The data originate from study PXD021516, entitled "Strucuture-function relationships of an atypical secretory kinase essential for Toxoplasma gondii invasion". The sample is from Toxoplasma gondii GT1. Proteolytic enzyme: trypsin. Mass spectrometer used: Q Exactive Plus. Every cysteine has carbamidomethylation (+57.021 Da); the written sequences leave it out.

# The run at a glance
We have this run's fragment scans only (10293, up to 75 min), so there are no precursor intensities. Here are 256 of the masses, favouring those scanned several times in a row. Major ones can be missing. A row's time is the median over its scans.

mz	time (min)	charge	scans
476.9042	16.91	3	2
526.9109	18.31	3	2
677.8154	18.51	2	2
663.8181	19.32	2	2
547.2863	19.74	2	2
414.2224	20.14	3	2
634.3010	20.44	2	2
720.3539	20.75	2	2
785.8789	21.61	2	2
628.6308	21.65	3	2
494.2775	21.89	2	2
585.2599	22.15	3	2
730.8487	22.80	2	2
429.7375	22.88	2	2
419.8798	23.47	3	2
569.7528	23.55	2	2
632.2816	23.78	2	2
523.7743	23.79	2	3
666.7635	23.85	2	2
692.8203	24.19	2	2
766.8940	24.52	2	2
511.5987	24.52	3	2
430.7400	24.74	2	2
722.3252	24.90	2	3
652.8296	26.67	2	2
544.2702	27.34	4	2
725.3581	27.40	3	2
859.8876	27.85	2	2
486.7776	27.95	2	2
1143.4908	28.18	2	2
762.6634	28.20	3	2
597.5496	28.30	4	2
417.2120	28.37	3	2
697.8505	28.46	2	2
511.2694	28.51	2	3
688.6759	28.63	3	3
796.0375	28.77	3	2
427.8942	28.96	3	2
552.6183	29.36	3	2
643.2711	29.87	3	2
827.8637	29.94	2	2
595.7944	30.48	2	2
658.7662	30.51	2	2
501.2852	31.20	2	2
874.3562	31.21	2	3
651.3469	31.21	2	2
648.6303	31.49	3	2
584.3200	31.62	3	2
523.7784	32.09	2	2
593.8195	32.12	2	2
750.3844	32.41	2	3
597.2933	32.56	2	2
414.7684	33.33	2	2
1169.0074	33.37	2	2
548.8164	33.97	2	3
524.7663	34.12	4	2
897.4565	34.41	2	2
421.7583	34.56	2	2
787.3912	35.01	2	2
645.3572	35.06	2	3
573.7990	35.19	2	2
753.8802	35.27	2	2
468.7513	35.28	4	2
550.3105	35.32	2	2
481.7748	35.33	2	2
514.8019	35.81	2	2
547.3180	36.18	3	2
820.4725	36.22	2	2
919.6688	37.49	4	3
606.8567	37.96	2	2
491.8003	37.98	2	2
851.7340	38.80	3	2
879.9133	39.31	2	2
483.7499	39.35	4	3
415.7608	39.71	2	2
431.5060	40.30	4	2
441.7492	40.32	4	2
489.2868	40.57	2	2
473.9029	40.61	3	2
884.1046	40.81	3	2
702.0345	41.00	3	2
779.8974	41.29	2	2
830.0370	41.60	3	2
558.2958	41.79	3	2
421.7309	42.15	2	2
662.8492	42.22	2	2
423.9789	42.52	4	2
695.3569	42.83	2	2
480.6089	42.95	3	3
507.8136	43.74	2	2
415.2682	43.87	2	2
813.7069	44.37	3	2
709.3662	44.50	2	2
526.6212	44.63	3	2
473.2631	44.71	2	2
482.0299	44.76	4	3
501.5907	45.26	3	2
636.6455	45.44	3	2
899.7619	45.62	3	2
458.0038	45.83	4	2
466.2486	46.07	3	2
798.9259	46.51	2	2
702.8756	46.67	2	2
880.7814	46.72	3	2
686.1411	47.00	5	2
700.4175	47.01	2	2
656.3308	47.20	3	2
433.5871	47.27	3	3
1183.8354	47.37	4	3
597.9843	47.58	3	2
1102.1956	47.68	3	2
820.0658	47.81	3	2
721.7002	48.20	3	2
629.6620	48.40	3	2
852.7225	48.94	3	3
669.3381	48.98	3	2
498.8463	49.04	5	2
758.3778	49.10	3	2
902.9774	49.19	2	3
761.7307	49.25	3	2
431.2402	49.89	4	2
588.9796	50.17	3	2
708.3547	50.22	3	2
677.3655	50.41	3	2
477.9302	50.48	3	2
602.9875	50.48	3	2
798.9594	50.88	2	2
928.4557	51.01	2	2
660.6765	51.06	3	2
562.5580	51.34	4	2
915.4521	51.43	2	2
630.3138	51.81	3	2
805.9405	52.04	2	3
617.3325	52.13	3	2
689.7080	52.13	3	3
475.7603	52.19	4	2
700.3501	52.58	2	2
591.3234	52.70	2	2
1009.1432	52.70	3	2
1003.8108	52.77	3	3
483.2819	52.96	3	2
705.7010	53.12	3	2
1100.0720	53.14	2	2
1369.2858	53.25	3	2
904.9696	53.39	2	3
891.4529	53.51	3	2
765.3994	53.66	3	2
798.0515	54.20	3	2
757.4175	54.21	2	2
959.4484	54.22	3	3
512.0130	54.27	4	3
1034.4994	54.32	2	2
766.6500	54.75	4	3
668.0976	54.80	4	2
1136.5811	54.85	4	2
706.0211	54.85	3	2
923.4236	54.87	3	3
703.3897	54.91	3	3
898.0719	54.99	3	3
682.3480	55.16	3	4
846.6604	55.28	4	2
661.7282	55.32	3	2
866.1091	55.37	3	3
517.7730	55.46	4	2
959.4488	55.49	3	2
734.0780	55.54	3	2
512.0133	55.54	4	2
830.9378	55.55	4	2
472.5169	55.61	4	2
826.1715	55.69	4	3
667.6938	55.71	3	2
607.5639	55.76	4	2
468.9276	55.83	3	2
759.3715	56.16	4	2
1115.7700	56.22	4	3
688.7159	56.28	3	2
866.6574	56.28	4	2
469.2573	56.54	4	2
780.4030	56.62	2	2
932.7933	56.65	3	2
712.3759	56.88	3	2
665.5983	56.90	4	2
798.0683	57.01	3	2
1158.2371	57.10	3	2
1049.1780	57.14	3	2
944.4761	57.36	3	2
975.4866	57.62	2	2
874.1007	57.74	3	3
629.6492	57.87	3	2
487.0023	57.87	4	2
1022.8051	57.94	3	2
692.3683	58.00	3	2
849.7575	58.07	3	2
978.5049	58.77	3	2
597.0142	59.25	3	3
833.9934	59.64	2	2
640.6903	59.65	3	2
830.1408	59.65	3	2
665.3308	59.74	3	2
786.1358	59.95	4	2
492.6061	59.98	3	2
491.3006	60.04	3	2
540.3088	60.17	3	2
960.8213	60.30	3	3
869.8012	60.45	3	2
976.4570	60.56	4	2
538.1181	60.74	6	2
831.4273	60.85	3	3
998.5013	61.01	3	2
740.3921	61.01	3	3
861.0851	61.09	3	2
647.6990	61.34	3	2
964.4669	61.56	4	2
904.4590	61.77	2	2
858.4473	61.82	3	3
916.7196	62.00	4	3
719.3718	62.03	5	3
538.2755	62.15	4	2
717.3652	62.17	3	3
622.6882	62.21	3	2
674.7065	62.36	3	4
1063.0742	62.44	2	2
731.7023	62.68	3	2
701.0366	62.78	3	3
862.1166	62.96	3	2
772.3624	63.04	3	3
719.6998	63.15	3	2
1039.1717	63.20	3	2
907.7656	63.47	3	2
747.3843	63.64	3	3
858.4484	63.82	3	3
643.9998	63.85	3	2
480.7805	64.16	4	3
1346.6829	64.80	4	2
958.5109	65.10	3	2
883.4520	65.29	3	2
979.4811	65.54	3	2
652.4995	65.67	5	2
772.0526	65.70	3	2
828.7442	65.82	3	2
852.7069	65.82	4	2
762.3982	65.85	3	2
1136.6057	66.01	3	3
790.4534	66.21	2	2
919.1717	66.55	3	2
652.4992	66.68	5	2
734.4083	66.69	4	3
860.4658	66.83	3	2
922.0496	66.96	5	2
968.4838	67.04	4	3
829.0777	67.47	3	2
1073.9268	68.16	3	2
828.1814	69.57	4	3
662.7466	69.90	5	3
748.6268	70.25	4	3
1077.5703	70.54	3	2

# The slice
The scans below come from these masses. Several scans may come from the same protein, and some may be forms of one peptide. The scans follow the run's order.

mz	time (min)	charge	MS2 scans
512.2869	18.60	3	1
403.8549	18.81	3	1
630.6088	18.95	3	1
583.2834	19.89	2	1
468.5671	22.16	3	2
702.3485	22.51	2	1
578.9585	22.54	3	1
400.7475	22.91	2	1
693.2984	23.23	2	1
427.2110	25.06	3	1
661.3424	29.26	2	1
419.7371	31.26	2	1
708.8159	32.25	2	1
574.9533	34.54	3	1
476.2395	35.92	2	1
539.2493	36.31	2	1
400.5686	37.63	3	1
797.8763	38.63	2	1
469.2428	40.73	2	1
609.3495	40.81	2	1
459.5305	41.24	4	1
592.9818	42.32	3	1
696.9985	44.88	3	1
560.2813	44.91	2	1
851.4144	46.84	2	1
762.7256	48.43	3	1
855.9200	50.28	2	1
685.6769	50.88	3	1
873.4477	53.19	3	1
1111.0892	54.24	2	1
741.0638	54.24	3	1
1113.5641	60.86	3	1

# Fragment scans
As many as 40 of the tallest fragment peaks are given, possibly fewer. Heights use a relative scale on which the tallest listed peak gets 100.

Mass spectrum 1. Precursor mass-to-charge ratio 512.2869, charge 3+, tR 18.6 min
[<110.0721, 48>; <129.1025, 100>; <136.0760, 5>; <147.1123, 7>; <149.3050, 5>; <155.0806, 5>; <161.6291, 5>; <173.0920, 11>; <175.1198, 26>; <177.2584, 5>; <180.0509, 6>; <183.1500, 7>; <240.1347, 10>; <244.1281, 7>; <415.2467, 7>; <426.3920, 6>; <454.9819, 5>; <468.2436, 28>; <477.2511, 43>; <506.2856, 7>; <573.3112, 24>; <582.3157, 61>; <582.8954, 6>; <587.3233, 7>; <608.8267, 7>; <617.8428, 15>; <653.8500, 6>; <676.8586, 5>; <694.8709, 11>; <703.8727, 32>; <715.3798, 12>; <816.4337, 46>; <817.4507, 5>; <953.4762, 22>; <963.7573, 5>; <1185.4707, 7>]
Ions assigned: 175.1198 (y1 +R); 587.3233 (y5); 715.3798 (y6 +Q); 816.4337 (y7 +T); 953.4762 (y8 +H); 477.2511 (y8++); 582.3157 (y10++ +PI); 617.8428 (y11++ +A); 703.8727 (y13++ +TA); 468.2436 (y8-H2O++); 573.3112 (y10-H2O++); 608.8267 (y11-H2O++); 694.8709 (y13-H2O++); 506.2856 (precursor-H2O+++); 155.0806 (internal TA-H2O); 173.0920 (internal TA); 240.1347 (internal AAP); 244.1281 (internal TAA); 110.0721 (imm H)
Top hit: KTAAPIHTQNQAVR
Conf.: almost certain

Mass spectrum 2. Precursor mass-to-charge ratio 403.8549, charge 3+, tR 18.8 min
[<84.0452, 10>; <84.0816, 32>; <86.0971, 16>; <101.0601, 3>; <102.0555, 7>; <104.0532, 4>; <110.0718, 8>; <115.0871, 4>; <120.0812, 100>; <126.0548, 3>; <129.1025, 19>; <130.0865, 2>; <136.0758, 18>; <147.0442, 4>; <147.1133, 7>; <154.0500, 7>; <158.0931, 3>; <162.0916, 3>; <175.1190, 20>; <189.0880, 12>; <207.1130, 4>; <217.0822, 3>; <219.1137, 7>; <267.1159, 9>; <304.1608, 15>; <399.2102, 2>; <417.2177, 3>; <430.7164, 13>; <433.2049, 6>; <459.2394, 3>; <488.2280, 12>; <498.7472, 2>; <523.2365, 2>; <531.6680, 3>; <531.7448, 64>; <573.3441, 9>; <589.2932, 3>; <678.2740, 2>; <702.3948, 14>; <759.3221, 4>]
Ions assigned: 175.1190 (y1 +R); 304.1608 (y2 +E); 433.2049 (y3 +E); 589.2932 (y5 +GV); 430.7164 (y7++ +RD); 488.2280 (y8++ +D); 531.7448 (y9++ +S); 158.0931 (y1-NH3); 523.2365 (y9-NH3++); 207.1130 (a2); 84.0452 (imm E-H2O); 102.0555 (imm E); 120.0812 (imm F)
Top hit: FSDRDGVEER
Conf.: almost certain

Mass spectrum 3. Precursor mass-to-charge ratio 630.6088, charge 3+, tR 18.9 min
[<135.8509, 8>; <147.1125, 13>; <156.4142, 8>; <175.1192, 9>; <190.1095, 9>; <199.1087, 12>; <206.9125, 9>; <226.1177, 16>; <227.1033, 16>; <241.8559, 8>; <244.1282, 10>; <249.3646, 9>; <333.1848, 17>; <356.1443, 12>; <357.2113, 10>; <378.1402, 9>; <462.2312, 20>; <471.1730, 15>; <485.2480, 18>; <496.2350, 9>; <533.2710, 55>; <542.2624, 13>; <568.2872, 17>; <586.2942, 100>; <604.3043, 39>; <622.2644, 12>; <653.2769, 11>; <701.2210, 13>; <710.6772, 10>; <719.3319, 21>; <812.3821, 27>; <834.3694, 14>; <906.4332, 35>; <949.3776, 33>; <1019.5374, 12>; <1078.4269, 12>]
Ions assigned: 175.1192 (y1 +R); 333.1848 (y3 +AS); 462.2312 (y4 +E); 533.2710 (y5 +A); 604.3043 (y6 +A); 719.3319 (y7 +D); 834.3694 (y8 +D); 949.3776 (y9 +D); 1078.4269 (y10 +E); 485.2480 (b4); 586.2942 (b5 +T); 812.3821 (b7 +PE); 568.2872 (b5-H2O); 199.1087 (internal TP); 227.1033 (internal PE); 356.1443 (internal PEE); 471.1730 (internal PEED); 701.2210 (internal PEEDDD)
Top hit: RQEATPEEDDDAAEASR
Conf.: almost certain

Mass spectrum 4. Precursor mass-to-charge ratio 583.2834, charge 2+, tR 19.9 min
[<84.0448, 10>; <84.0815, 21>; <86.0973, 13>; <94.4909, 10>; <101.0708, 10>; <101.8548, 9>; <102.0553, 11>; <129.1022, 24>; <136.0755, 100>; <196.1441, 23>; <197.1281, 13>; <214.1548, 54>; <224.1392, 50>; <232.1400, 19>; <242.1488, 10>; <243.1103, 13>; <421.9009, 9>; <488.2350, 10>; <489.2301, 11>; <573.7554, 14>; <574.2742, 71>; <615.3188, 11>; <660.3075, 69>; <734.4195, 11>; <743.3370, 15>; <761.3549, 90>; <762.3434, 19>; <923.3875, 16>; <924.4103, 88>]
Ions assigned: 232.1400 (y2 +GR); 660.3075 (y6); 761.3549 (y7 +T); 924.4103 (y8 +Y); 242.1488 (b2 +QL); 743.3370 (y7-H2O); 224.1392 (b2-H2O); 489.2301 (b4-NH3); 101.0708 (a1); 214.1548 (a2); 574.2742 (precursor-H2O++); 243.1103 (internal NQ); 84.0448 (imm E-H2O); 86.0973 (imm L/I); 102.0553 (imm E); 136.0755 (imm Y)
Top hit: QLYTGNQEGR
Conf.: highly likely

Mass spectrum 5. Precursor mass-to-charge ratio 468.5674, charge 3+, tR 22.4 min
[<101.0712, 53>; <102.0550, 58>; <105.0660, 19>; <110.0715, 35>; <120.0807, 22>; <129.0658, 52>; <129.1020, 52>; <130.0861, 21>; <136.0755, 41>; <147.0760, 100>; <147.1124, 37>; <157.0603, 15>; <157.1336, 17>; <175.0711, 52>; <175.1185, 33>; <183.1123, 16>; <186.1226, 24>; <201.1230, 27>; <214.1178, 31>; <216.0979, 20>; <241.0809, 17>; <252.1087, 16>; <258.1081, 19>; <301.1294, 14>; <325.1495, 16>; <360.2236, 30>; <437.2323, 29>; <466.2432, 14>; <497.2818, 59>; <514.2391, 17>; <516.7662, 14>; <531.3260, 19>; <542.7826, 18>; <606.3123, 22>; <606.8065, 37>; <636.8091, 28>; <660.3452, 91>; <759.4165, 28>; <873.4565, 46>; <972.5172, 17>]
Ions assigned: 147.1124 (y1 +K); 360.2236 (y3 +NV); 497.2818 (y4 +H); 660.3452 (y5 +Y); 759.4165 (y6 +V); 873.4565 (y7 +N); 437.2323 (y7++); 972.5172 (y8 +V); 175.0711 (b2 +SS); 129.1020 (y1-H2O); 130.0861 (y1-NH3); 606.3123 (y10-H2O++); 606.8065 (y10-NH3++); 157.0603 (b2-H2O); 147.0760 (a2); 186.1226 (internal VN-CO); 214.1178 (internal VN); 216.0979 (internal SQ); 252.1087 (internal HN); 258.1081 (internal QE); 301.1294 (internal YH); 514.2391 (internal NVYH); 101.0712 (imm Q); 102.0550 (imm E); 110.0715 (imm H); 136.0755 (imm Y)
Top hit: SSQEVNVYHNVK
Conf.: almost certain

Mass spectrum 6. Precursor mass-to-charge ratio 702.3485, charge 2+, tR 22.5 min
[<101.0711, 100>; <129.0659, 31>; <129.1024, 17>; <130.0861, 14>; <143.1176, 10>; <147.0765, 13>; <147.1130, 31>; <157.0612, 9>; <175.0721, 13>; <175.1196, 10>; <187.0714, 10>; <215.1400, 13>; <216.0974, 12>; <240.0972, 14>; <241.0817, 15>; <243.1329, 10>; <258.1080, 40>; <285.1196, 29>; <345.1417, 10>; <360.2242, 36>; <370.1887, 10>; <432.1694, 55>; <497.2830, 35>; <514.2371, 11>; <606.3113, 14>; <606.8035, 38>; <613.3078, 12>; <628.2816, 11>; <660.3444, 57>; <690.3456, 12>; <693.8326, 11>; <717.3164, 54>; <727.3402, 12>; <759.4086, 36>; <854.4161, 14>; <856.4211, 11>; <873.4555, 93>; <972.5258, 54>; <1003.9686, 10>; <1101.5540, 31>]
Same neutral mass as scan 5, in a different charge state and at about the same time. Shared peaks include scan 5's b2, y1, y3, y4, y5, y6, y7 and y8.
Ions assigned: 147.1130 (y1 +K); 360.2242 (y3 +NV); 497.2830 (y4 +H); 660.3444 (y5 +Y); 759.4086 (y6 +V); 873.4555 (y7 +N); 972.5258 (y8 +V); 1101.5540 (y9 +E); 175.0721 (b2 +SS); 432.1694 (b4 +QE); 129.1024 (y1-H2O); 130.0861 (y1-NH3); 856.4211 (y7-NH3); 606.3113 (y10-H2O++); 606.8035 (y10-NH3++); 157.0612 (b2-H2O); 285.1196 (b3-H2O); 147.0765 (a2); 693.8326 (precursor-NH3++); 216.0974 (internal SQ); 240.0972 (internal QE-H2O); 258.1080 (internal QE); 345.1417 (internal SQE); 514.2371 (internal NVYH); 101.0711 (imm Q)
Top hit: SSQEVNVYHNVK
Conf.: almost certain

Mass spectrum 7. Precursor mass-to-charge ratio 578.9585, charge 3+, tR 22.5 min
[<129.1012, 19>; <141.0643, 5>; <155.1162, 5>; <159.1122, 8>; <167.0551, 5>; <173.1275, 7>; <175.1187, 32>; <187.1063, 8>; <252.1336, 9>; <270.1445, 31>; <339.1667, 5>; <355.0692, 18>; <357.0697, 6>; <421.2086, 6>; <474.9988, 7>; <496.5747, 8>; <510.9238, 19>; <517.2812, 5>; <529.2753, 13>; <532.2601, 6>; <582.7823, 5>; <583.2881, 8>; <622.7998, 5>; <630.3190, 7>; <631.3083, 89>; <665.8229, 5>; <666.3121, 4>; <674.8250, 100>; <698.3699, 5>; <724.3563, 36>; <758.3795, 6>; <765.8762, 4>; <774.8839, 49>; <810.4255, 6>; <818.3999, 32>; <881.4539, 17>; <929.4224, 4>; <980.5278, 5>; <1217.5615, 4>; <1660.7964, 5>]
Ions assigned: 175.1187 (y1 +R); 517.2812 (y4 +RGE); 532.2601 (y10++); 582.7823 (y11++ +T); 631.3083 (y12++ +P); 674.8250 (y13++ +S); 724.3563 (y14++ +V); 774.8839 (y15++ +T); 818.3999 (y16++ +S); 187.1063 (b2 +VS); 622.7998 (y12-NH3++); 665.8229 (y13-H2O++); 666.3121 (y13-NH3++); 765.8762 (y15-H2O++); 270.1445 (b3-H2O); 159.1122 (a2); 583.2881 (y11++ isotope)
Top hit: VSTVSPTTSVSGDRGER
Conf.: almost certain

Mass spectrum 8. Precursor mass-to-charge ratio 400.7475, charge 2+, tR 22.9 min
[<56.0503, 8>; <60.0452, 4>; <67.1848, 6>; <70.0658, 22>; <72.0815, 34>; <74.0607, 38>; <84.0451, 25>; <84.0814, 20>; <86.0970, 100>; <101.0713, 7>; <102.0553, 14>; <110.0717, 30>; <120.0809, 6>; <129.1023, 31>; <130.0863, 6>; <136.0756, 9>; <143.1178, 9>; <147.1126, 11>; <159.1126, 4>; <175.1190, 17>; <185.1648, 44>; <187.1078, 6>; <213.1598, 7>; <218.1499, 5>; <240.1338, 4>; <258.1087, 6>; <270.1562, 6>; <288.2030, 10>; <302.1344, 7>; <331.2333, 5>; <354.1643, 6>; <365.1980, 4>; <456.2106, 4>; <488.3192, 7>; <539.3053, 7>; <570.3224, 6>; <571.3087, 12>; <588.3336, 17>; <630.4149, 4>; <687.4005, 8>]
Ions assigned: 147.1126 (y1 +K); 218.1499 (y2 +A); 331.2333 (y3 +L); 588.3336 (y5 +QE); 687.4005 (y6 +V); 213.1598 (b2 +LV); 129.1023 (y1-H2O); 130.0863 (y1-NH3); 570.3224 (y5-H2O); 571.3087 (y5-NH3); 185.1648 (a2); 258.1087 (internal QE); 72.0815 (imm V); 84.0451 (imm E-H2O); 84.0814 (imm K-NH3); 86.0970 (imm L/I); 101.0713 (imm Q); 102.0553 (imm E)
Top hit: LVQELAK
Conf.: almost certain

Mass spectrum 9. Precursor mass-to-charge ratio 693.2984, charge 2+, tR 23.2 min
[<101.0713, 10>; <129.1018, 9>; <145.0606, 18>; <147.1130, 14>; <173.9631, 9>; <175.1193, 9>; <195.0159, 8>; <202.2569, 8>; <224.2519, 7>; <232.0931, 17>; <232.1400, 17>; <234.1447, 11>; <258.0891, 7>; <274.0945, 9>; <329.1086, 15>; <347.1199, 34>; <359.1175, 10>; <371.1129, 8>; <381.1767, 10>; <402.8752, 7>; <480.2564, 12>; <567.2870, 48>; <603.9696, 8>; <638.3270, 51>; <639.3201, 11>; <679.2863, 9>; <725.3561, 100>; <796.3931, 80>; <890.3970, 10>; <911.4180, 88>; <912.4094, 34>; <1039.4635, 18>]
Ions assigned: 175.1193 (y1 +R); 232.1400 (y2 +G); 480.2564 (y4 +TF); 567.2870 (y5 +S); 638.3270 (y6 +A); 725.3561 (y7 +S); 796.3931 (y8 +A); 911.4180 (y9 +D); 145.0606 (b2 +SG); 232.0931 (b3 +S); 347.1199 (b4 +D); 329.1086 (b4-H2O); 359.1175 (internal DQD); 101.0713 (imm Q)
Top hit: SGSDQDASASTFGR
Conf.: almost certain

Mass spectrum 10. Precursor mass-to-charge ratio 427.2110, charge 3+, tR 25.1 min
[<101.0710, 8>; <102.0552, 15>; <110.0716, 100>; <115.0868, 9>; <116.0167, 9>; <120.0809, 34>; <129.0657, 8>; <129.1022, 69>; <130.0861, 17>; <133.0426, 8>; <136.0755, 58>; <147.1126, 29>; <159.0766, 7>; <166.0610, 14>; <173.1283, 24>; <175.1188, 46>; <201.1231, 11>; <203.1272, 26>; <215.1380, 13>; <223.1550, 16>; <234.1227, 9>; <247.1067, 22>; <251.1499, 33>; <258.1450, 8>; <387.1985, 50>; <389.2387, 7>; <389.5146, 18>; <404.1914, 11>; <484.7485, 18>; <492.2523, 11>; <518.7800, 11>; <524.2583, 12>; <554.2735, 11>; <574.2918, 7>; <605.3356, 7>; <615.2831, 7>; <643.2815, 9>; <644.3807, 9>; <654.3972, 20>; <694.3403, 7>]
Ions assigned: 175.1188 (y1 +R); 387.1985 (y3 +PD); 524.2583 (y4 +H); 389.5146 (y9+++); 251.1499 (b2 +LH); 223.1550 (a2); 110.0716 (imm H); 136.0755 (imm Y)
Top hit: LHIDNYHPDR
Conf.: highly likely

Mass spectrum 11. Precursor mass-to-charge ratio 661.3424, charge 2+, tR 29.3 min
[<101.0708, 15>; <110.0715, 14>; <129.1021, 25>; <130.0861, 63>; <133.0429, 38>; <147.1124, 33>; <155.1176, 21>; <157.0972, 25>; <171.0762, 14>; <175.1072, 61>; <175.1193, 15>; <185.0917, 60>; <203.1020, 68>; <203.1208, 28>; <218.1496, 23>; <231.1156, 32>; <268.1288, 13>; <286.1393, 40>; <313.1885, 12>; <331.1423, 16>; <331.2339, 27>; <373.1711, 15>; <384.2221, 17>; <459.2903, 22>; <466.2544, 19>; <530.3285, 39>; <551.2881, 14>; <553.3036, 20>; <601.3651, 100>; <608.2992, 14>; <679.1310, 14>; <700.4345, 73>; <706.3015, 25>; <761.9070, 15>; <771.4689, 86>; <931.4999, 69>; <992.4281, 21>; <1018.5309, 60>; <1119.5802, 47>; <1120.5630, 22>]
Ions assigned: 147.1124 (y1 +K); 218.1496 (y2 +A); 331.2339 (y3 +L); 459.2903 (y4 +Q); 530.3285 (y5 +A); 601.3651 (y6 +A); 700.4345 (y7 +V); 771.4689 (y8 +A); 931.4999 (y9 +C); 466.2544 (y9++); 1018.5309 (y10 +S); 1119.5802 (y11 +T); 203.1020 (b2 +TT); 129.1021 (y1-H2O); 130.0861 (y1-NH3); 551.2881 (y11-H2O++); 185.0917 (b2-H2O); 286.1393 (b3-H2O); 373.1711 (b4-H2O); 175.1072 (a2); 313.1885 (internal AQL); 331.1423 (internal CAV); 384.2221 (internal AAQL); 101.0708 (imm Q); 133.0429 (imm C(cam))
Top hit: TTTSCAVAAQLAK
Conf.: almost certain

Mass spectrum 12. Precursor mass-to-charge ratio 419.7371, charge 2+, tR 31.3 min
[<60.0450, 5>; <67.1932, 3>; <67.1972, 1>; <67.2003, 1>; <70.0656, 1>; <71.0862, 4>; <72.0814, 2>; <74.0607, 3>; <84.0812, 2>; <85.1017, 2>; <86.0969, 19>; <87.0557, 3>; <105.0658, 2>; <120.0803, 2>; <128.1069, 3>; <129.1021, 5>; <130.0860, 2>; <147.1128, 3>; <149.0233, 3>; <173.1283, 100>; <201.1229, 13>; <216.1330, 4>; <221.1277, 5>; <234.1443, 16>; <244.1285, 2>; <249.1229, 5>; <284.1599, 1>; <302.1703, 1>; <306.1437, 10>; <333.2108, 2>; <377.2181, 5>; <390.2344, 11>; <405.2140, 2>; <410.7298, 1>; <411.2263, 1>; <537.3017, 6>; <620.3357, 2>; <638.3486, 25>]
Ions assigned: 147.1128 (y1 +K); 390.2344 (y3 +KD); 537.3017 (y4 +F); 638.3486 (y5 +T); 201.1229 (b2 +LS); 302.1703 (b3 +T); 129.1021 (y1-H2O); 130.0860 (y1-NH3); 244.1285 (y2-H2O); 620.3357 (y5-H2O); 284.1599 (b3-H2O); 173.1283 (a2); 410.7298 (precursor-H2O++); 411.2263 (precursor-NH3++); 221.1277 (internal TF-CO); 249.1229 (internal TF); 377.2181 (internal TFK); 60.0450 (imm S); 74.0607 (imm T); 84.0812 (imm K-NH3); 86.0969 (imm L/I); 120.0803 (imm F)
Top hit: LSTFKDK
Conf.: highly likely

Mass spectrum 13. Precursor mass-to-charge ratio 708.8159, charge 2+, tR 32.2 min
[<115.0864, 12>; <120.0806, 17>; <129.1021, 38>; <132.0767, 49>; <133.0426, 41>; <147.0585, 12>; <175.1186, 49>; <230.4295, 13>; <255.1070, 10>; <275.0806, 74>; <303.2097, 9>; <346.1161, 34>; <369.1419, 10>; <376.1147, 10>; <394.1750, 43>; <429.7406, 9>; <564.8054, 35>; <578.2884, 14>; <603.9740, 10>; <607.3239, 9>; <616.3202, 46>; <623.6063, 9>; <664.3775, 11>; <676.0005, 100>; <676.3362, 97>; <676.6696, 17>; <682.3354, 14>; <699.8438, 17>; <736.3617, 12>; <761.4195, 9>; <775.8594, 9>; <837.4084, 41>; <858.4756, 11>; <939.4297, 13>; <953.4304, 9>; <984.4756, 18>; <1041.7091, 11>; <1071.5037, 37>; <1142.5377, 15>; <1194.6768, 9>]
Ions assigned: 394.1750 (y3 +CSK); 578.2884 (y5 +AL); 736.3617 (y7 +SA); 837.4084 (y8 +T); 984.4756 (y9 +F); 1071.5037 (y10 +S); 1142.5377 (y11 +A); 275.0806 (b2 +NC); 346.1161 (b3 +A); 129.1021 (y1-H2O); 120.0806 (imm F); 133.0426 (imm C(cam))
Top hit: NCASFTSAALCSK
Conf.: almost certain

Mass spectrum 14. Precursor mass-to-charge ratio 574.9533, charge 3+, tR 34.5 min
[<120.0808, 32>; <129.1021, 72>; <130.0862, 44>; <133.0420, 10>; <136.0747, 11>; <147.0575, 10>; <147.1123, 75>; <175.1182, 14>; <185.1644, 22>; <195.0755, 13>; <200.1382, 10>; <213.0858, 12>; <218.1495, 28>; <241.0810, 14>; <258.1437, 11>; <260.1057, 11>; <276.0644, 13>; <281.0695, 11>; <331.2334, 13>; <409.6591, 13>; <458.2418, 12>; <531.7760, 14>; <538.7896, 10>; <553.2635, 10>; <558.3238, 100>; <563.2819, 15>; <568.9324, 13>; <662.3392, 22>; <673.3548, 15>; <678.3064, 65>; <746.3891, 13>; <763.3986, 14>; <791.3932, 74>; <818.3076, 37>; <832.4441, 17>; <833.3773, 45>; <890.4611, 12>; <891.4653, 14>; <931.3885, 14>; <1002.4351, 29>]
Ions assigned: 147.1123 (y1 +K); 558.3238 (y5); 673.3548 (y6 +D); 833.3773 (y7 +C); 563.2819 (b5); 678.3064 (b6 +D); 791.3932 (b7 +I); 890.4611 (b8 +V); 129.1021 (y1-H2O); 130.0862 (y1-NH3); 258.1437 (y2-NH3); 763.3986 (a7); 213.0858 (internal DP); 260.1057 (internal VC); 276.0644 (internal CD); 133.0420 (imm C(cam)); 136.0747 (imm Y); 891.4653 (b8 isotope)
Top hit: KGDYVDIVCDPSVQK
Conf.: almost certain

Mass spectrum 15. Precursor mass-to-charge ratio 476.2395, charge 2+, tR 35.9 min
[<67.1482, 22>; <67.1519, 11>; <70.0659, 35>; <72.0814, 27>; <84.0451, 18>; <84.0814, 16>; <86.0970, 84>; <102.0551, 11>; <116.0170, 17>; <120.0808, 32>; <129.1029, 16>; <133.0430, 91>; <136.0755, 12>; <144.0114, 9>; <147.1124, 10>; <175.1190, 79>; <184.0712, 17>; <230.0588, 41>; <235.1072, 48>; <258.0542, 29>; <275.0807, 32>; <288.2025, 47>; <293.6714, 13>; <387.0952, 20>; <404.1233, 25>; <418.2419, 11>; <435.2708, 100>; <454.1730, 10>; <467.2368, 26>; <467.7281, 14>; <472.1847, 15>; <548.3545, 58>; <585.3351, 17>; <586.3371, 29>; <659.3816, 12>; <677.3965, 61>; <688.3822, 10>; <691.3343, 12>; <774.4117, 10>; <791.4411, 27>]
Ions assigned: 175.1190 (y1 +R); 288.2025 (y2 +L); 435.2708 (y3 +F); 548.3545 (y4 +L); 677.3965 (y5 +E); 791.4411 (y6 +N); 275.0807 (b2 +CN); 404.1233 (b3 +E); 418.2419 (y3-NH3); 659.3816 (y5-H2O); 774.4117 (y6-NH3); 258.0542 (b2-NH3); 387.0952 (b3-NH3); 133.0430 (a1); 467.2368 (precursor-H2O++); 467.7281 (precursor-NH3++); 84.0451 (imm E-H2O); 86.0970 (imm L/I); 102.0551 (imm E); 120.0808 (imm F)
Top hit: CNELFLR
Conf.: almost certain

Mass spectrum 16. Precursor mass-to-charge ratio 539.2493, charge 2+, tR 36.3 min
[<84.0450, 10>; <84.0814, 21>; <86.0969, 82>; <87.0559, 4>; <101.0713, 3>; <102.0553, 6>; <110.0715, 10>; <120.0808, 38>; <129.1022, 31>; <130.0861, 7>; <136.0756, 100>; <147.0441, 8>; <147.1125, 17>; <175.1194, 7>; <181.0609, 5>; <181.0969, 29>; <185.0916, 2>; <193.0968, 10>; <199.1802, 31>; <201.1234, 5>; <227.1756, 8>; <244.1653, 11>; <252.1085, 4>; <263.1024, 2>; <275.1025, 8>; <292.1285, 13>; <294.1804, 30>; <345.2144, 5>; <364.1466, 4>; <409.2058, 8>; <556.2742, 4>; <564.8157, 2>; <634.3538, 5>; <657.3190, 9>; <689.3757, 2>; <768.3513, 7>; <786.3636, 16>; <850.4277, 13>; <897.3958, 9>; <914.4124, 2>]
Ions assigned: 147.1125 (y1 +K); 294.1804 (y2 +F); 409.2058 (y3 +D); 556.2742 (y4 +F); 657.3190 (y5 +T); 786.3636 (y6 +E); 914.4124 (y7 +Q); 292.1285 (b2 +YQ); 129.1022 (y1-H2O); 130.0861 (y1-NH3); 768.3513 (y6-H2O); 897.3958 (y7-NH3); 275.1025 (b2-NH3); 263.1024 (internal FD); 364.1466 (internal TFD); 84.0450 (imm E-H2O); 84.0814 (imm K-NH3); 101.0713 (imm Q); 102.0553 (imm E); 120.0808 (imm F); 136.0756 (imm Y)
Top hit: YQETFDFK
Conf.: almost certain

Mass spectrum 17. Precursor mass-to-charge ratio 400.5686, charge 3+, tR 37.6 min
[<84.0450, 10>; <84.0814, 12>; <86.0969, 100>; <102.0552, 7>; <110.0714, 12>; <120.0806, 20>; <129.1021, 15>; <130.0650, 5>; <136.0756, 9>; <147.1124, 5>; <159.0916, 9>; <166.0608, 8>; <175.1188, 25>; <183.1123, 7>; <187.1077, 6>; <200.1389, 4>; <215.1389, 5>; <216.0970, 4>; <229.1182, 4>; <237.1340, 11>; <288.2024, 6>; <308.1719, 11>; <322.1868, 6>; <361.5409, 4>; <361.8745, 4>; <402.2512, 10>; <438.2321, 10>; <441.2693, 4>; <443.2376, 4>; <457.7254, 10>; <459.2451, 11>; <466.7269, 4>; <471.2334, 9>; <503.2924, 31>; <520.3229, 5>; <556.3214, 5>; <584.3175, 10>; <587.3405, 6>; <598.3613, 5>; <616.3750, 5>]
Ions assigned: 175.1188 (y1 +R); 288.2024 (y2 +L); 503.2924 (y4 +TN); 616.3750 (y5 +L); 237.1340 (b2 +VH); 308.1719 (b3 +A); 471.2334 (b4 +Y); 584.3175 (b5 +L); 598.3613 (y5-H2O); 443.2376 (a4); 556.3214 (a5); 215.1389 (internal LT); 216.0970 (internal TN); 86.0969 (imm L/I); 110.0714 (imm H); 136.0756 (imm Y)
Top hit: VHAYLLTNLR
Conf.: almost certain

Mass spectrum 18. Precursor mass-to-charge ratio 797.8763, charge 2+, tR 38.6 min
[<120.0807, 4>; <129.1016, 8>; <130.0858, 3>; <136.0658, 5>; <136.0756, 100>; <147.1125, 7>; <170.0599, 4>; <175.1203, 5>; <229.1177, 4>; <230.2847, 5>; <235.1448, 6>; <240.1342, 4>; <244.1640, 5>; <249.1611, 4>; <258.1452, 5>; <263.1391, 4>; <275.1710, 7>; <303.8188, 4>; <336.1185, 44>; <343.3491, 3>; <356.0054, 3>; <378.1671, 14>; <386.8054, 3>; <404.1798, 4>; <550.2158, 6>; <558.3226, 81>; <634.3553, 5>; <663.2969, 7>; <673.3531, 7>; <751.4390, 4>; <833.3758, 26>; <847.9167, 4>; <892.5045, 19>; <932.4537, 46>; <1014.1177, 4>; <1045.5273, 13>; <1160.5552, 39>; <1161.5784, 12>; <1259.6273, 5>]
Relative to scan 14, this peptide measures about 128.10 Da lighter. Shared peaks include that scan's y1, y5, y6 and y7. Shifted by that mass: scan 14's b6 to 550.2158 (b5 here), b7 to 663.2969 (b6 here).
Ions assigned: 147.1125 (y1 +K); 275.1710 (y2 +Q); 558.3226 (y5 +PSV); 673.3531 (y6 +D); 833.3758 (y7 +C); 932.4537 (y8 +V); 1045.5273 (y9 +I); 1160.5552 (y10 +D); 1259.6273 (y11 +V); 336.1185 (b3 +GDY); 550.2158 (b5 +VD); 663.2969 (b6 +I); 129.1016 (y1-H2O); 130.0858 (y1-NH3); 258.1452 (y2-NH3); 229.1177 (internal DI); 235.1448 (internal YV-CO); 263.1391 (internal YV); 378.1671 (internal DYV); 136.0756 (imm Y)
Top hit: GDYVDIVCDPSVQK
Conf.: almost certain

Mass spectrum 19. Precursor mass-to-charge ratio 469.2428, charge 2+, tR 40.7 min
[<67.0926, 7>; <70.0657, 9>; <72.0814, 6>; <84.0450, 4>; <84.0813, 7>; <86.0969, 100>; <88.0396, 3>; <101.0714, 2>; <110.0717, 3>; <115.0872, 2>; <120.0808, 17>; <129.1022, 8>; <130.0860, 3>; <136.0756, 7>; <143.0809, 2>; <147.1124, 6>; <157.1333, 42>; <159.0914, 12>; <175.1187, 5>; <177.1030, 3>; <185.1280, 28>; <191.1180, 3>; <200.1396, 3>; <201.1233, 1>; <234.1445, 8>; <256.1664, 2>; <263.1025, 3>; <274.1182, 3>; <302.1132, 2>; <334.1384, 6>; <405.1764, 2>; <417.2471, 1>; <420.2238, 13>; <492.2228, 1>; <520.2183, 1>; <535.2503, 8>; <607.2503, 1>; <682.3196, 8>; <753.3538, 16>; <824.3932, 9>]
Ions assigned: 147.1124 (y1 +K); 234.1445 (y2 +S); 420.2238 (y3 +W); 535.2503 (y4 +D); 682.3196 (y5 +F); 753.3538 (y6 +A); 824.3932 (y7 +A); 185.1280 (b2 +LA); 256.1664 (b3 +A); 129.1022 (y1-H2O); 130.0860 (y1-NH3); 157.1333 (a2); 115.0872 (internal AA-CO); 143.0809 (internal AA); 263.1025 (internal FD); 274.1182 (internal WS); 302.1132 (internal DW); 334.1384 (internal AFD); 405.1764 (internal AAFD); 520.2183 (internal AFDW); 84.0813 (imm K-NH3); 86.0969 (imm L/I); 88.0396 (imm D); 120.0808 (imm F); 159.0914 (imm W)
Top hit: LAAFDWSK
Conf.: almost certain

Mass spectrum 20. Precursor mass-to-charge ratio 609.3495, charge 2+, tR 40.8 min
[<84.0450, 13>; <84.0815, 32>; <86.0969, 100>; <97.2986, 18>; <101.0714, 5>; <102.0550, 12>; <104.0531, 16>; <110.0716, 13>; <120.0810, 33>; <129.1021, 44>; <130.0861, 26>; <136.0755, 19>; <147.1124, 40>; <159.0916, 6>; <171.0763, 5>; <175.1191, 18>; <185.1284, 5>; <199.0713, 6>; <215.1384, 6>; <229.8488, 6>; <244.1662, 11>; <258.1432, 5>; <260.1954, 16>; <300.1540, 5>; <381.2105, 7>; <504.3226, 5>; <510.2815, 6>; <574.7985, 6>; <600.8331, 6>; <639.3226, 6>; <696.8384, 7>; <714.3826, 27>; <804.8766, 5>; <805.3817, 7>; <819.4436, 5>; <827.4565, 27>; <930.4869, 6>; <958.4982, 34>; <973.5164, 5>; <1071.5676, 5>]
Ions assigned: 147.1124 (y1 +K); 260.1954 (y2 +I); 504.3226 (y4 +LM); 714.3826 (b6); 827.4565 (b7 +L); 958.4982 (b8 +M); 1071.5676 (b9 +I); 129.1021 (y1-H2O); 130.0861 (y1-NH3); 930.4869 (y8-H2O); 600.8331 (precursor-NH3++); 84.0450 (imm E-H2O); 84.0815 (imm K-NH3); 86.0969 (imm L/I); 102.0550 (imm E); 104.0531 (imm M)
Top hit: RIESLDLMIK
Conf.: more likely than not

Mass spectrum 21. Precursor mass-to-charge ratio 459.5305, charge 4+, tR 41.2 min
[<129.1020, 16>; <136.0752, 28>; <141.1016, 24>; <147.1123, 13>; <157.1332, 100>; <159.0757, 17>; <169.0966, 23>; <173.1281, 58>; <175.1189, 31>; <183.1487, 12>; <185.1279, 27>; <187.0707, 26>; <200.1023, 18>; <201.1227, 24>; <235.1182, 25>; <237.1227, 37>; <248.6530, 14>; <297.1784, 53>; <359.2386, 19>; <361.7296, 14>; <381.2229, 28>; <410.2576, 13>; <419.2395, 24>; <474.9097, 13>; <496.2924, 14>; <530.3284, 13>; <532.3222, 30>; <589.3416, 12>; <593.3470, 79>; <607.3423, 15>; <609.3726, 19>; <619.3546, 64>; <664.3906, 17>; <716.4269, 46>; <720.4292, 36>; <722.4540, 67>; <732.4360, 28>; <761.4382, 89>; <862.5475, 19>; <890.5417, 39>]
Ions assigned: 175.1189 (y1 +R); 359.2386 (y3 +LA); 496.2924 (y4 +H); 248.6530 (y4++); 593.3470 (y5 +P); 297.1784 (y5++); 664.3906 (y6 +A); 761.4382 (y7 +P); 381.2229 (y7++); 185.1279 (b2 +AI); 157.1332 (a2); 419.2395 (internal APHL)
Top hit: AILLRPLEPAPAPHLAR
Conf.: highly likely

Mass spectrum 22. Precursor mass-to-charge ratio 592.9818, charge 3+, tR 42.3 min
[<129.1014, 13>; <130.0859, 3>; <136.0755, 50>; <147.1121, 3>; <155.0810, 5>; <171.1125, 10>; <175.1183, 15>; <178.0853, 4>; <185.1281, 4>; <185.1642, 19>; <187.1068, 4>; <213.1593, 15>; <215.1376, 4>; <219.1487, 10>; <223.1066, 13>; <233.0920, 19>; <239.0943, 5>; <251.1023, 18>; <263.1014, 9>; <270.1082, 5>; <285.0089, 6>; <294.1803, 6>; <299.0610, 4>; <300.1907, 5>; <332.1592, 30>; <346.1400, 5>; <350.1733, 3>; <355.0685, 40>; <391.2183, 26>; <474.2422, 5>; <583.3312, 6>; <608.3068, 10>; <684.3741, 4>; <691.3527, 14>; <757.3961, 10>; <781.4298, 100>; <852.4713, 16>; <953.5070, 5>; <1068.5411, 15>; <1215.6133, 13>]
Ions assigned: 175.1183 (y1 +R); 583.3312 (y5); 684.3741 (y6 +T); 781.4298 (y7 +P); 391.2183 (y7++); 852.4713 (y8 +A); 953.5070 (y9 +T); 1068.5411 (y10 +D); 1215.6133 (y11 +F); 608.3068 (y11++); 251.1023 (b2 +YS); 350.1733 (b3 +V); 233.0920 (b2-H2O); 332.1592 (b3-H2O); 223.1066 (a2); 185.1642 (internal VI-CO); 187.1068 (internal SV); 213.1593 (internal VI); 215.1376 (internal TL); 263.1014 (internal FD); 300.1907 (internal SVI); 136.0755 (imm Y)
Top hit: YSVIVFDTAPTGHTLR
Conf.: almost certain

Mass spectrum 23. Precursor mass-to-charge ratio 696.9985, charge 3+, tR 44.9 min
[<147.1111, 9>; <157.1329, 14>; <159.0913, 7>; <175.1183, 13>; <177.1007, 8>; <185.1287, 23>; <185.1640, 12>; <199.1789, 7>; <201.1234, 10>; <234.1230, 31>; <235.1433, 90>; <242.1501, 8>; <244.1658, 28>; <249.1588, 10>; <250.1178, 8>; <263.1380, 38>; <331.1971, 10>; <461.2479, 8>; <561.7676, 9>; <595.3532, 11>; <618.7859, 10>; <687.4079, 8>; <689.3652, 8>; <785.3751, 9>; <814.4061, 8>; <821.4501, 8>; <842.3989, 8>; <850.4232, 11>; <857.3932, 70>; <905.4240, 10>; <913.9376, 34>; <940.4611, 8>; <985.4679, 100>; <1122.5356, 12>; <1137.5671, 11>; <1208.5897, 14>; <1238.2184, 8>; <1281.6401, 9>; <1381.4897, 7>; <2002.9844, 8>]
Ions assigned: 175.1183 (y1 +R); 985.4679 (y8); 1122.5356 (y9 +H); 561.7676 (y9++); 618.7859 (y10++ +N); 785.3751 (y12++ +FW); 857.3932 (y14++ +GS); 913.9376 (y15++ +I); 263.1380 (b2 +VY); 905.4240 (y15-NH3++); 235.1433 (a2); 242.1501 (internal LQ); 159.0913 (imm W)
Top hit: VYIGSFWNHPLQNDENR
Conf.: highly likely

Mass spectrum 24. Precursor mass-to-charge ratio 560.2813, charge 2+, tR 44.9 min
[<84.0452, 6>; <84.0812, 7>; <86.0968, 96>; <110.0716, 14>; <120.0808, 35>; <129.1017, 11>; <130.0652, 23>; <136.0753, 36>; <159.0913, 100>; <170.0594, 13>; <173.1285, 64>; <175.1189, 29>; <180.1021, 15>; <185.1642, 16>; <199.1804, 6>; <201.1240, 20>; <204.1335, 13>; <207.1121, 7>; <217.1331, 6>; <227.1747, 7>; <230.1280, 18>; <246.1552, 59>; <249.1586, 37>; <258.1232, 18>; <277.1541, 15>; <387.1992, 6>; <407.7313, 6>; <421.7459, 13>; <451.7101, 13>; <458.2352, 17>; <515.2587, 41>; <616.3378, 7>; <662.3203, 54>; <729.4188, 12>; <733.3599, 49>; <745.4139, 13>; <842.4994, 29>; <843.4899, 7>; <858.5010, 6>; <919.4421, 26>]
Ions assigned: 175.1189 (y1 +R); 246.1552 (y2 +A); 515.2587 (y5 +GPD); 733.3599 (y7 +AF); 919.4421 (y8 +W); 201.1240 (b2 +SI); 387.1992 (b3 +W); 458.2352 (b4 +A); 662.3203 (b6 +FG); 451.7101 (y8-NH3++); 173.1285 (a2); 230.1280 (internal WA-CO); 258.1232 (internal WA); 86.0968 (imm L/I); 120.0808 (imm F); 159.0913 (imm W)
Top hit: SIWAFGPDAR
Conf.: almost certain

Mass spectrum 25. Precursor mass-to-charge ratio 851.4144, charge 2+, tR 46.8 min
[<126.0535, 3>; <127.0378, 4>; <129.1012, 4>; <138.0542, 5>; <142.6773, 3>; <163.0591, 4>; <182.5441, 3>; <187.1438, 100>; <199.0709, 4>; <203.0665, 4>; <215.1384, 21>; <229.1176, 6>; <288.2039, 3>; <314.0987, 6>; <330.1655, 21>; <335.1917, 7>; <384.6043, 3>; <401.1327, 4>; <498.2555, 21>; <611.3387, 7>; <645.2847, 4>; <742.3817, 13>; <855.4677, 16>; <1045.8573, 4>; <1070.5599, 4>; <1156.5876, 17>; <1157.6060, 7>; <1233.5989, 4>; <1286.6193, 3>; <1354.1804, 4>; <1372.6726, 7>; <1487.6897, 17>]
Ions assigned: 335.1917 (y3 +STK); 498.2555 (y4 +Y); 611.3387 (y5 +I); 742.3817 (y6 +M); 855.4677 (y7 +L); 1156.5876 (y10 +SDV); 1372.6726 (y12 +SE); 1487.6897 (y13 +D); 215.1384 (b2 +TL); 330.1655 (b3 +D); 129.1012 (y1-H2O); 187.1438 (a2); 203.0665 (internal DS); 229.1176 (internal LD)
Top hit: TLDSESDVLMIYSTK
Conf.: almost certain

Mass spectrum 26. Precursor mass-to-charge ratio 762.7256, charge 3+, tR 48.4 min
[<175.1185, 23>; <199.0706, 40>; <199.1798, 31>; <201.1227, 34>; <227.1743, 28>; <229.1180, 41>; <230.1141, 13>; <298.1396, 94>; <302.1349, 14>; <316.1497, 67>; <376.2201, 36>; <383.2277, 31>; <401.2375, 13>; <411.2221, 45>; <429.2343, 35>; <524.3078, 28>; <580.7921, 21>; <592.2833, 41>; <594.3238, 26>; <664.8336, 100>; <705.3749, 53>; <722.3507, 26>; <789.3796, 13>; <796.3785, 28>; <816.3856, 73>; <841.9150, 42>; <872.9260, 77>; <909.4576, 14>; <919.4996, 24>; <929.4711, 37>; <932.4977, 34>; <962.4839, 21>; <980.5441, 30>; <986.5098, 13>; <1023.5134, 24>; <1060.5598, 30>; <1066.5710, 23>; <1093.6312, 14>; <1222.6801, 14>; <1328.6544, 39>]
Ions assigned: 376.2201 (y3 +TQK); 594.3238 (y5 +AF); 796.3785 (y7 +SD); 909.4576 (y8 +I); 1023.5134 (y9 +N); 580.7921 (y10++ +H); 1328.6544 (y12 +PA); 664.8336 (y12++); 722.3507 (y13++ +D); 816.3856 (y15++ +ST); 872.9260 (y16++ +I); 929.4711 (y17++ +I); 316.1497 (b3 +ESV); 429.2343 (b4 +L); 199.0706 (b2-H2O); 298.1396 (b3-H2O); 411.2221 (b4-H2O); 524.3078 (b5-H2O); 401.2375 (a4); 199.1798 (internal LI-CO); 201.1227 (internal IS); 227.1743 (internal LI); 230.1141 (internal TQ)
Top hit: ESVLIISTDPAHNISDAFTQK
Conf.: almost certain

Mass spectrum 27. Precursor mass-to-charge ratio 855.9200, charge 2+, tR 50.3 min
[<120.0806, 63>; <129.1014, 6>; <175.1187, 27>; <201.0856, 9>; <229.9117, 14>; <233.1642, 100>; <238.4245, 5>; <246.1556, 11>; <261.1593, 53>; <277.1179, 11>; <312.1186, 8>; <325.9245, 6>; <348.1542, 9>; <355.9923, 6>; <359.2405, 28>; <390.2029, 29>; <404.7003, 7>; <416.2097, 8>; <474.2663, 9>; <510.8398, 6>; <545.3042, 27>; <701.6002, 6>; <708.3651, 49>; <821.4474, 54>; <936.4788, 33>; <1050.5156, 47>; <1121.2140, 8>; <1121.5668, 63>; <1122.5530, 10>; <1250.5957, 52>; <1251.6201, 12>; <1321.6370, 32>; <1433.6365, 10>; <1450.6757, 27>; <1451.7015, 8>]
Ions assigned: 175.1187 (y1 +R); 246.1556 (y2 +A); 359.2405 (y3 +I); 474.2663 (y4 +D); 545.3042 (y5 +A); 708.3651 (y6 +Y); 821.4474 (y7 +L); 936.4788 (y8 +D); 1050.5156 (y9 +N); 1121.5668 (y10 +A); 1250.5957 (y11 +E); 1321.6370 (y12 +A); 1450.6757 (y13 +E); 261.1593 (b2 +LF); 390.2029 (b3 +E); 1433.6365 (y13-NH3); 233.1642 (a2); 201.0856 (internal EA); 277.1179 (internal FE); 348.1542 (internal FEA); 120.0806 (imm F)
Top hit: LFEAEANDLYADIAR
Conf.: almost certain

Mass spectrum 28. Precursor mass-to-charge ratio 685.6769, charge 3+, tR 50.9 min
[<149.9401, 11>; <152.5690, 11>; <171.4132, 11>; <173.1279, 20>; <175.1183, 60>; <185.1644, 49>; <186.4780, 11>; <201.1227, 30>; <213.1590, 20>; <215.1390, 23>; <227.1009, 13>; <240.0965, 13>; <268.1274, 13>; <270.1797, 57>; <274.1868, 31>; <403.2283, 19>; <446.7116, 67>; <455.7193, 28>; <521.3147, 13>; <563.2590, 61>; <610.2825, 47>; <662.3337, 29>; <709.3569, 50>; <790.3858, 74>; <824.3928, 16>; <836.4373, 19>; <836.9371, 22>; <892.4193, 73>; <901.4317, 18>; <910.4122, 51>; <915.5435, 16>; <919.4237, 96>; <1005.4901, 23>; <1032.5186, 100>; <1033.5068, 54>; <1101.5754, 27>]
Ions assigned: 175.1183 (y1 +R); 274.1868 (y2 +V); 403.2283 (y3 +E); 563.2590 (y4 +C); 662.3337 (y5 +V); 790.3858 (y6 +Q); 919.4237 (y7 +E); 1032.5186 (y8 +L); 610.2825 (b5); 709.3569 (b6 +V); 910.4122 (b8 +NS); 455.7193 (b8++); 901.4317 (y7-H2O); 892.4193 (b8-H2O); 446.7116 (b8-H2O++); 1005.4901 (b9-H2O); 173.1279 (internal SI-CO); 201.1227 (internal SI); 215.1390 (internal TL)
Top hit: HTLEEVNSILEQVCEVR
Conf.: almost certain

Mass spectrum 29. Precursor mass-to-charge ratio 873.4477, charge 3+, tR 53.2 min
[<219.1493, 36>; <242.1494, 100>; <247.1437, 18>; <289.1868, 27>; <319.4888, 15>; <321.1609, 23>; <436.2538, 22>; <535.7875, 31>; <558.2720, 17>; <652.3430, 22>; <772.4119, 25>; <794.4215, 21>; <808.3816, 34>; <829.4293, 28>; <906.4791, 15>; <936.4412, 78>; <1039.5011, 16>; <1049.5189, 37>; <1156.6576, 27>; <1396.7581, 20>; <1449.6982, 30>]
Ions assigned: 289.1868 (y3 +AAK); 436.2538 (y4 +F); 808.3816 (y7 +EQD); 936.4412 (y8 +Q); 1049.5189 (y9 +I); 1449.6982 (y13); 242.1494 (b2 +IQ)
Top hit: IQSALQMLNAVSGQQIQEQDFAAK
Conf.: highly likely

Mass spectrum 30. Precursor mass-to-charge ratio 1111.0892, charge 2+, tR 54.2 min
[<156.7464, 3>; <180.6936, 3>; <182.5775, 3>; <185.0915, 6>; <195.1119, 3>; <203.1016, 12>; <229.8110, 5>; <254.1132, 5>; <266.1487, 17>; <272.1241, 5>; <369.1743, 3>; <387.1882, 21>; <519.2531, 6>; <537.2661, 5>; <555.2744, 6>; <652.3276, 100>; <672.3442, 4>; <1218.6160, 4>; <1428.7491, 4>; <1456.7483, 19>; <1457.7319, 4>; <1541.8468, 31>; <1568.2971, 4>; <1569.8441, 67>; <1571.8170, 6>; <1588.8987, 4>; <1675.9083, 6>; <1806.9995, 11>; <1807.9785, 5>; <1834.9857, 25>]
Ions assigned: 203.1016 (y2 +SP); 387.1882 (y4 +PS); 555.2744 (y6 +PA); 652.3276 (y7 +P); 1675.9083 (y16); 672.3442 (b12++); 1456.7483 (b13 +I); 1569.8441 (b14 +L); 1834.9857 (b17 +PPA); 185.0915 (y2-H2O); 272.1241 (y3-H2O); 369.1743 (y4-H2O); 537.2661 (y6-H2O); 1571.8170 (y15-NH3); 1541.8468 (a14); 1806.9995 (a17); 195.1119 (internal PP); 266.1487 (internal PPA)
Top hit: FGDLLSSCRPLPILPPAPSSP
Conf.: highly likely

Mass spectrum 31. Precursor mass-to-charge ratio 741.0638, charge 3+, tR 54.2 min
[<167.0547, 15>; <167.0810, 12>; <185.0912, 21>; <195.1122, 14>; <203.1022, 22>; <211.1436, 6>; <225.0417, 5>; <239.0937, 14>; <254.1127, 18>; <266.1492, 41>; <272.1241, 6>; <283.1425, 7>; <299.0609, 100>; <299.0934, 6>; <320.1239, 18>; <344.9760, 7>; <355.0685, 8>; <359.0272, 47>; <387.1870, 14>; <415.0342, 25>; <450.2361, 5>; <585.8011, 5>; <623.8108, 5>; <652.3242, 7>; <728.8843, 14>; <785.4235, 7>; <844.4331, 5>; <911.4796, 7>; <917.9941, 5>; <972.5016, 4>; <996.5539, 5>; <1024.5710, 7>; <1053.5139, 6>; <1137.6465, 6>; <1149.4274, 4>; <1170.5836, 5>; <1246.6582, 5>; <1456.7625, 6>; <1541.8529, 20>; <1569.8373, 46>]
The same neutral mass as scan 30, at another charge and at about the same time. The peaks in common include that scan's b13, b14, y2, y4 and y7.
Ions assigned: 203.1022 (y2 +SP); 387.1870 (y4 +PS); 652.3242 (y7 +PPA); 320.1239 (b3 +FGD); 623.8108 (b11++); 1456.7625 (b13 +PI); 728.8843 (b13++); 1569.8373 (b14 +L); 785.4235 (b14++); 917.9941 (b17++ +PPA); 185.0912 (y2-H2O); 272.1241 (y3-H2O); 1541.8529 (a14); 266.1492 (internal PPA); 450.2361 (internal PPAPS)
Top hit: FGDLLSSCRPLPILPPAPSSP
Conf.: highly likely

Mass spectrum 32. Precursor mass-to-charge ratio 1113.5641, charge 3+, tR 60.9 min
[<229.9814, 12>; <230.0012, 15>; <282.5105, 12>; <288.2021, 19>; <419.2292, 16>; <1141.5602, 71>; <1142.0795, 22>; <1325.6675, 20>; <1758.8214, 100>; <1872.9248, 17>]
Ions assigned: 288.2021 (y2 +LR); 1758.8214 (y16); 1141.5602 (y21++); 1325.6675 (y25++)
Top hit: LEGFELPASLPEALLPSYDLHEAATSSPDLR
Conf.: about even

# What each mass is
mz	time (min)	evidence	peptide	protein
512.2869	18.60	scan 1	KTAAPIHTQNQAVR	Transmembrane protein (S7WJB9)
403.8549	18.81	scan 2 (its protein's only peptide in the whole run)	FSDRDGVEER	Transmembrane protein (S7UK16) (rests on one peptide)
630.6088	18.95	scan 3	RQEATPEEDDDAAEASR	WD domain, G-beta repeat-containing protein (S7UR27)
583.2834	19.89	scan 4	QLYTGNQEGR	Elongation factor 2 family protein (S7UP08)
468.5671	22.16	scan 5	SSQEVNVYHNVK	Sarcalumenin/eps15 family protein (S7V2M1)
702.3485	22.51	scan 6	SSQEVNVYHNVK	Sarcalumenin/eps15 family protein (S7V2M1)
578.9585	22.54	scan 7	VSTVSPTTSVSGDRGER	Transmembrane protein (S7WJB9)
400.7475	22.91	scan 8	LVQELAK	ATPase ASNA1 homolog (S7WB11)
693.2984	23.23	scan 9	SGSDQDASASTFGR	WD domain, G-beta repeat-containing protein (S7UR27)
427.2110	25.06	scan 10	LHIDNYHPDR	Elongation factor 2 family protein (S7UP08)
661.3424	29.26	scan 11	TTTSCAVAAQLAK	ATPase ASNA1 homolog (S7WB11)
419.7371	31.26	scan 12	LSTFKDK	ATPase ASNA1 homolog (S7WB11)
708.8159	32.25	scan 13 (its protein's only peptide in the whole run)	NCASFTSAALCSK	Folate receptor-like domain-containing protein (S7WBZ3) (rests on one peptide)
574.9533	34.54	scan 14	KGDYVDIVCDPSVQK	Ribosomal protein RPL21 (S7WHD1)
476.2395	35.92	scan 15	CNELFLR	Ribosomal protein RPL21 (S7WHD1)
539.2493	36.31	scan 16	YQETFDFK	ATPase ASNA1 homolog (S7WB11)
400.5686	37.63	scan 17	VHAYLLTNLR	Sarcalumenin/eps15 family protein (S7V2M1)
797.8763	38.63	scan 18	GDYVDIVCDPSVQK	Ribosomal protein RPL21 (S7WHD1)
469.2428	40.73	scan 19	LAAFDWSK	Sarcalumenin/eps15 family protein (S7V2M1)
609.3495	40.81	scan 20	RIESLDLMIK (uncertain)	Sarcalumenin/eps15 family protein (S7V2M1), if the peptide is right
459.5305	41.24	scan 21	AILLRPLEPAPAPHLAR	Elongation factor 2 family protein (S7UP08)
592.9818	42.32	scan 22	YSVIVFDTAPTGHTLR	ATPase ASNA1 homolog (S7WB11)
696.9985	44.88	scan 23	VYIGSFWNHPLQNDENR	Sarcalumenin/eps15 family protein (S7V2M1)
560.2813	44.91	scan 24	SIWAFGPDAR	Elongation factor 2 family protein (S7UP08)
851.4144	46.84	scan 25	TLDSESDVLMIYSTK	Elongation factor 2 family protein (S7UP08)
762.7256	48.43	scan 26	ESVLIISTDPAHNISDAFTQK	ATPase ASNA1 homolog (S7WB11)
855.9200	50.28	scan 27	LFEAEANDLYADIAR	Sarcalumenin/eps15 family protein (S7V2M1)
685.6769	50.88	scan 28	HTLEEVNSILEQVCEVR	Elongation factor 2 family protein (S7UP08)
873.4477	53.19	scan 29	IQSALQMLNAVSGQQIQEQDFAAK	ATPase ASNA1 homolog (S7WB11)
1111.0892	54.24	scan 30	FGDLLSSCRPLPILPPAPSSP	ATPase ASNA1 homolog (S7WB11)
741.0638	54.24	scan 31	FGDLLSSCRPLPILPPAPSSP	ATPase ASNA1 homolog (S7WB11)
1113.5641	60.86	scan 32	LEGFELPASLPEALLPSYDLHEAATSSPDLR (uncertain)	Sarcalumenin/eps15 family protein (S7V2M1), if the peptide is right

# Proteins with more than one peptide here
- Scans 1 and 7: 2 peptides of Transmembrane protein (TGGT1_233220, S7WJB9). These scans cover residues 1122-1135 and 1323-1339 of its 1476 residues.
- Scans 3 and 9: 2 peptides of WD domain, G-beta repeat-containing protein (TGGT1_214200, S7UR27). These scans cover residues 163-179 and 1106-1119 of its 1396 residues.
- Scans 4, 10, 21, 24, 25 and 28: 6 peptides of Elongation factor 2 family protein (TGGT1_286080, S7UP08). These scans cover residues 291-307, 340-349, 488-497, 504-518, 770-779 and 954-970 of its 1008 residues.
- Scans 5, 6, 17, 19, 23 and 27: 5 peptides of Sarcalumenin/eps15 family protein (TGGT1_231210, S7V2M1). These scans cover residues 14-25, 254-270, 272-286, 308-317 and 364-371 of its 594 residues. Scans 20 and 32 may belong here too.
- Scans 8, 11, 12, 16, 22, 26, 29, 30 and 31: 8 peptides of ATPase ASNA1 homolog (TGGT1_231190, S7WB11). These scans cover residues 33-45, 48-68, 91-98, 144-159, 174-204, 244-250 and 377-397 of its 397 residues.
- Scans 14, 15 and 18: 3 peptides of Ribosomal protein RPL21 (TGGT1_245680, S7WHD1). These scans cover residues 36-50 and 101-107 of its 157 residues.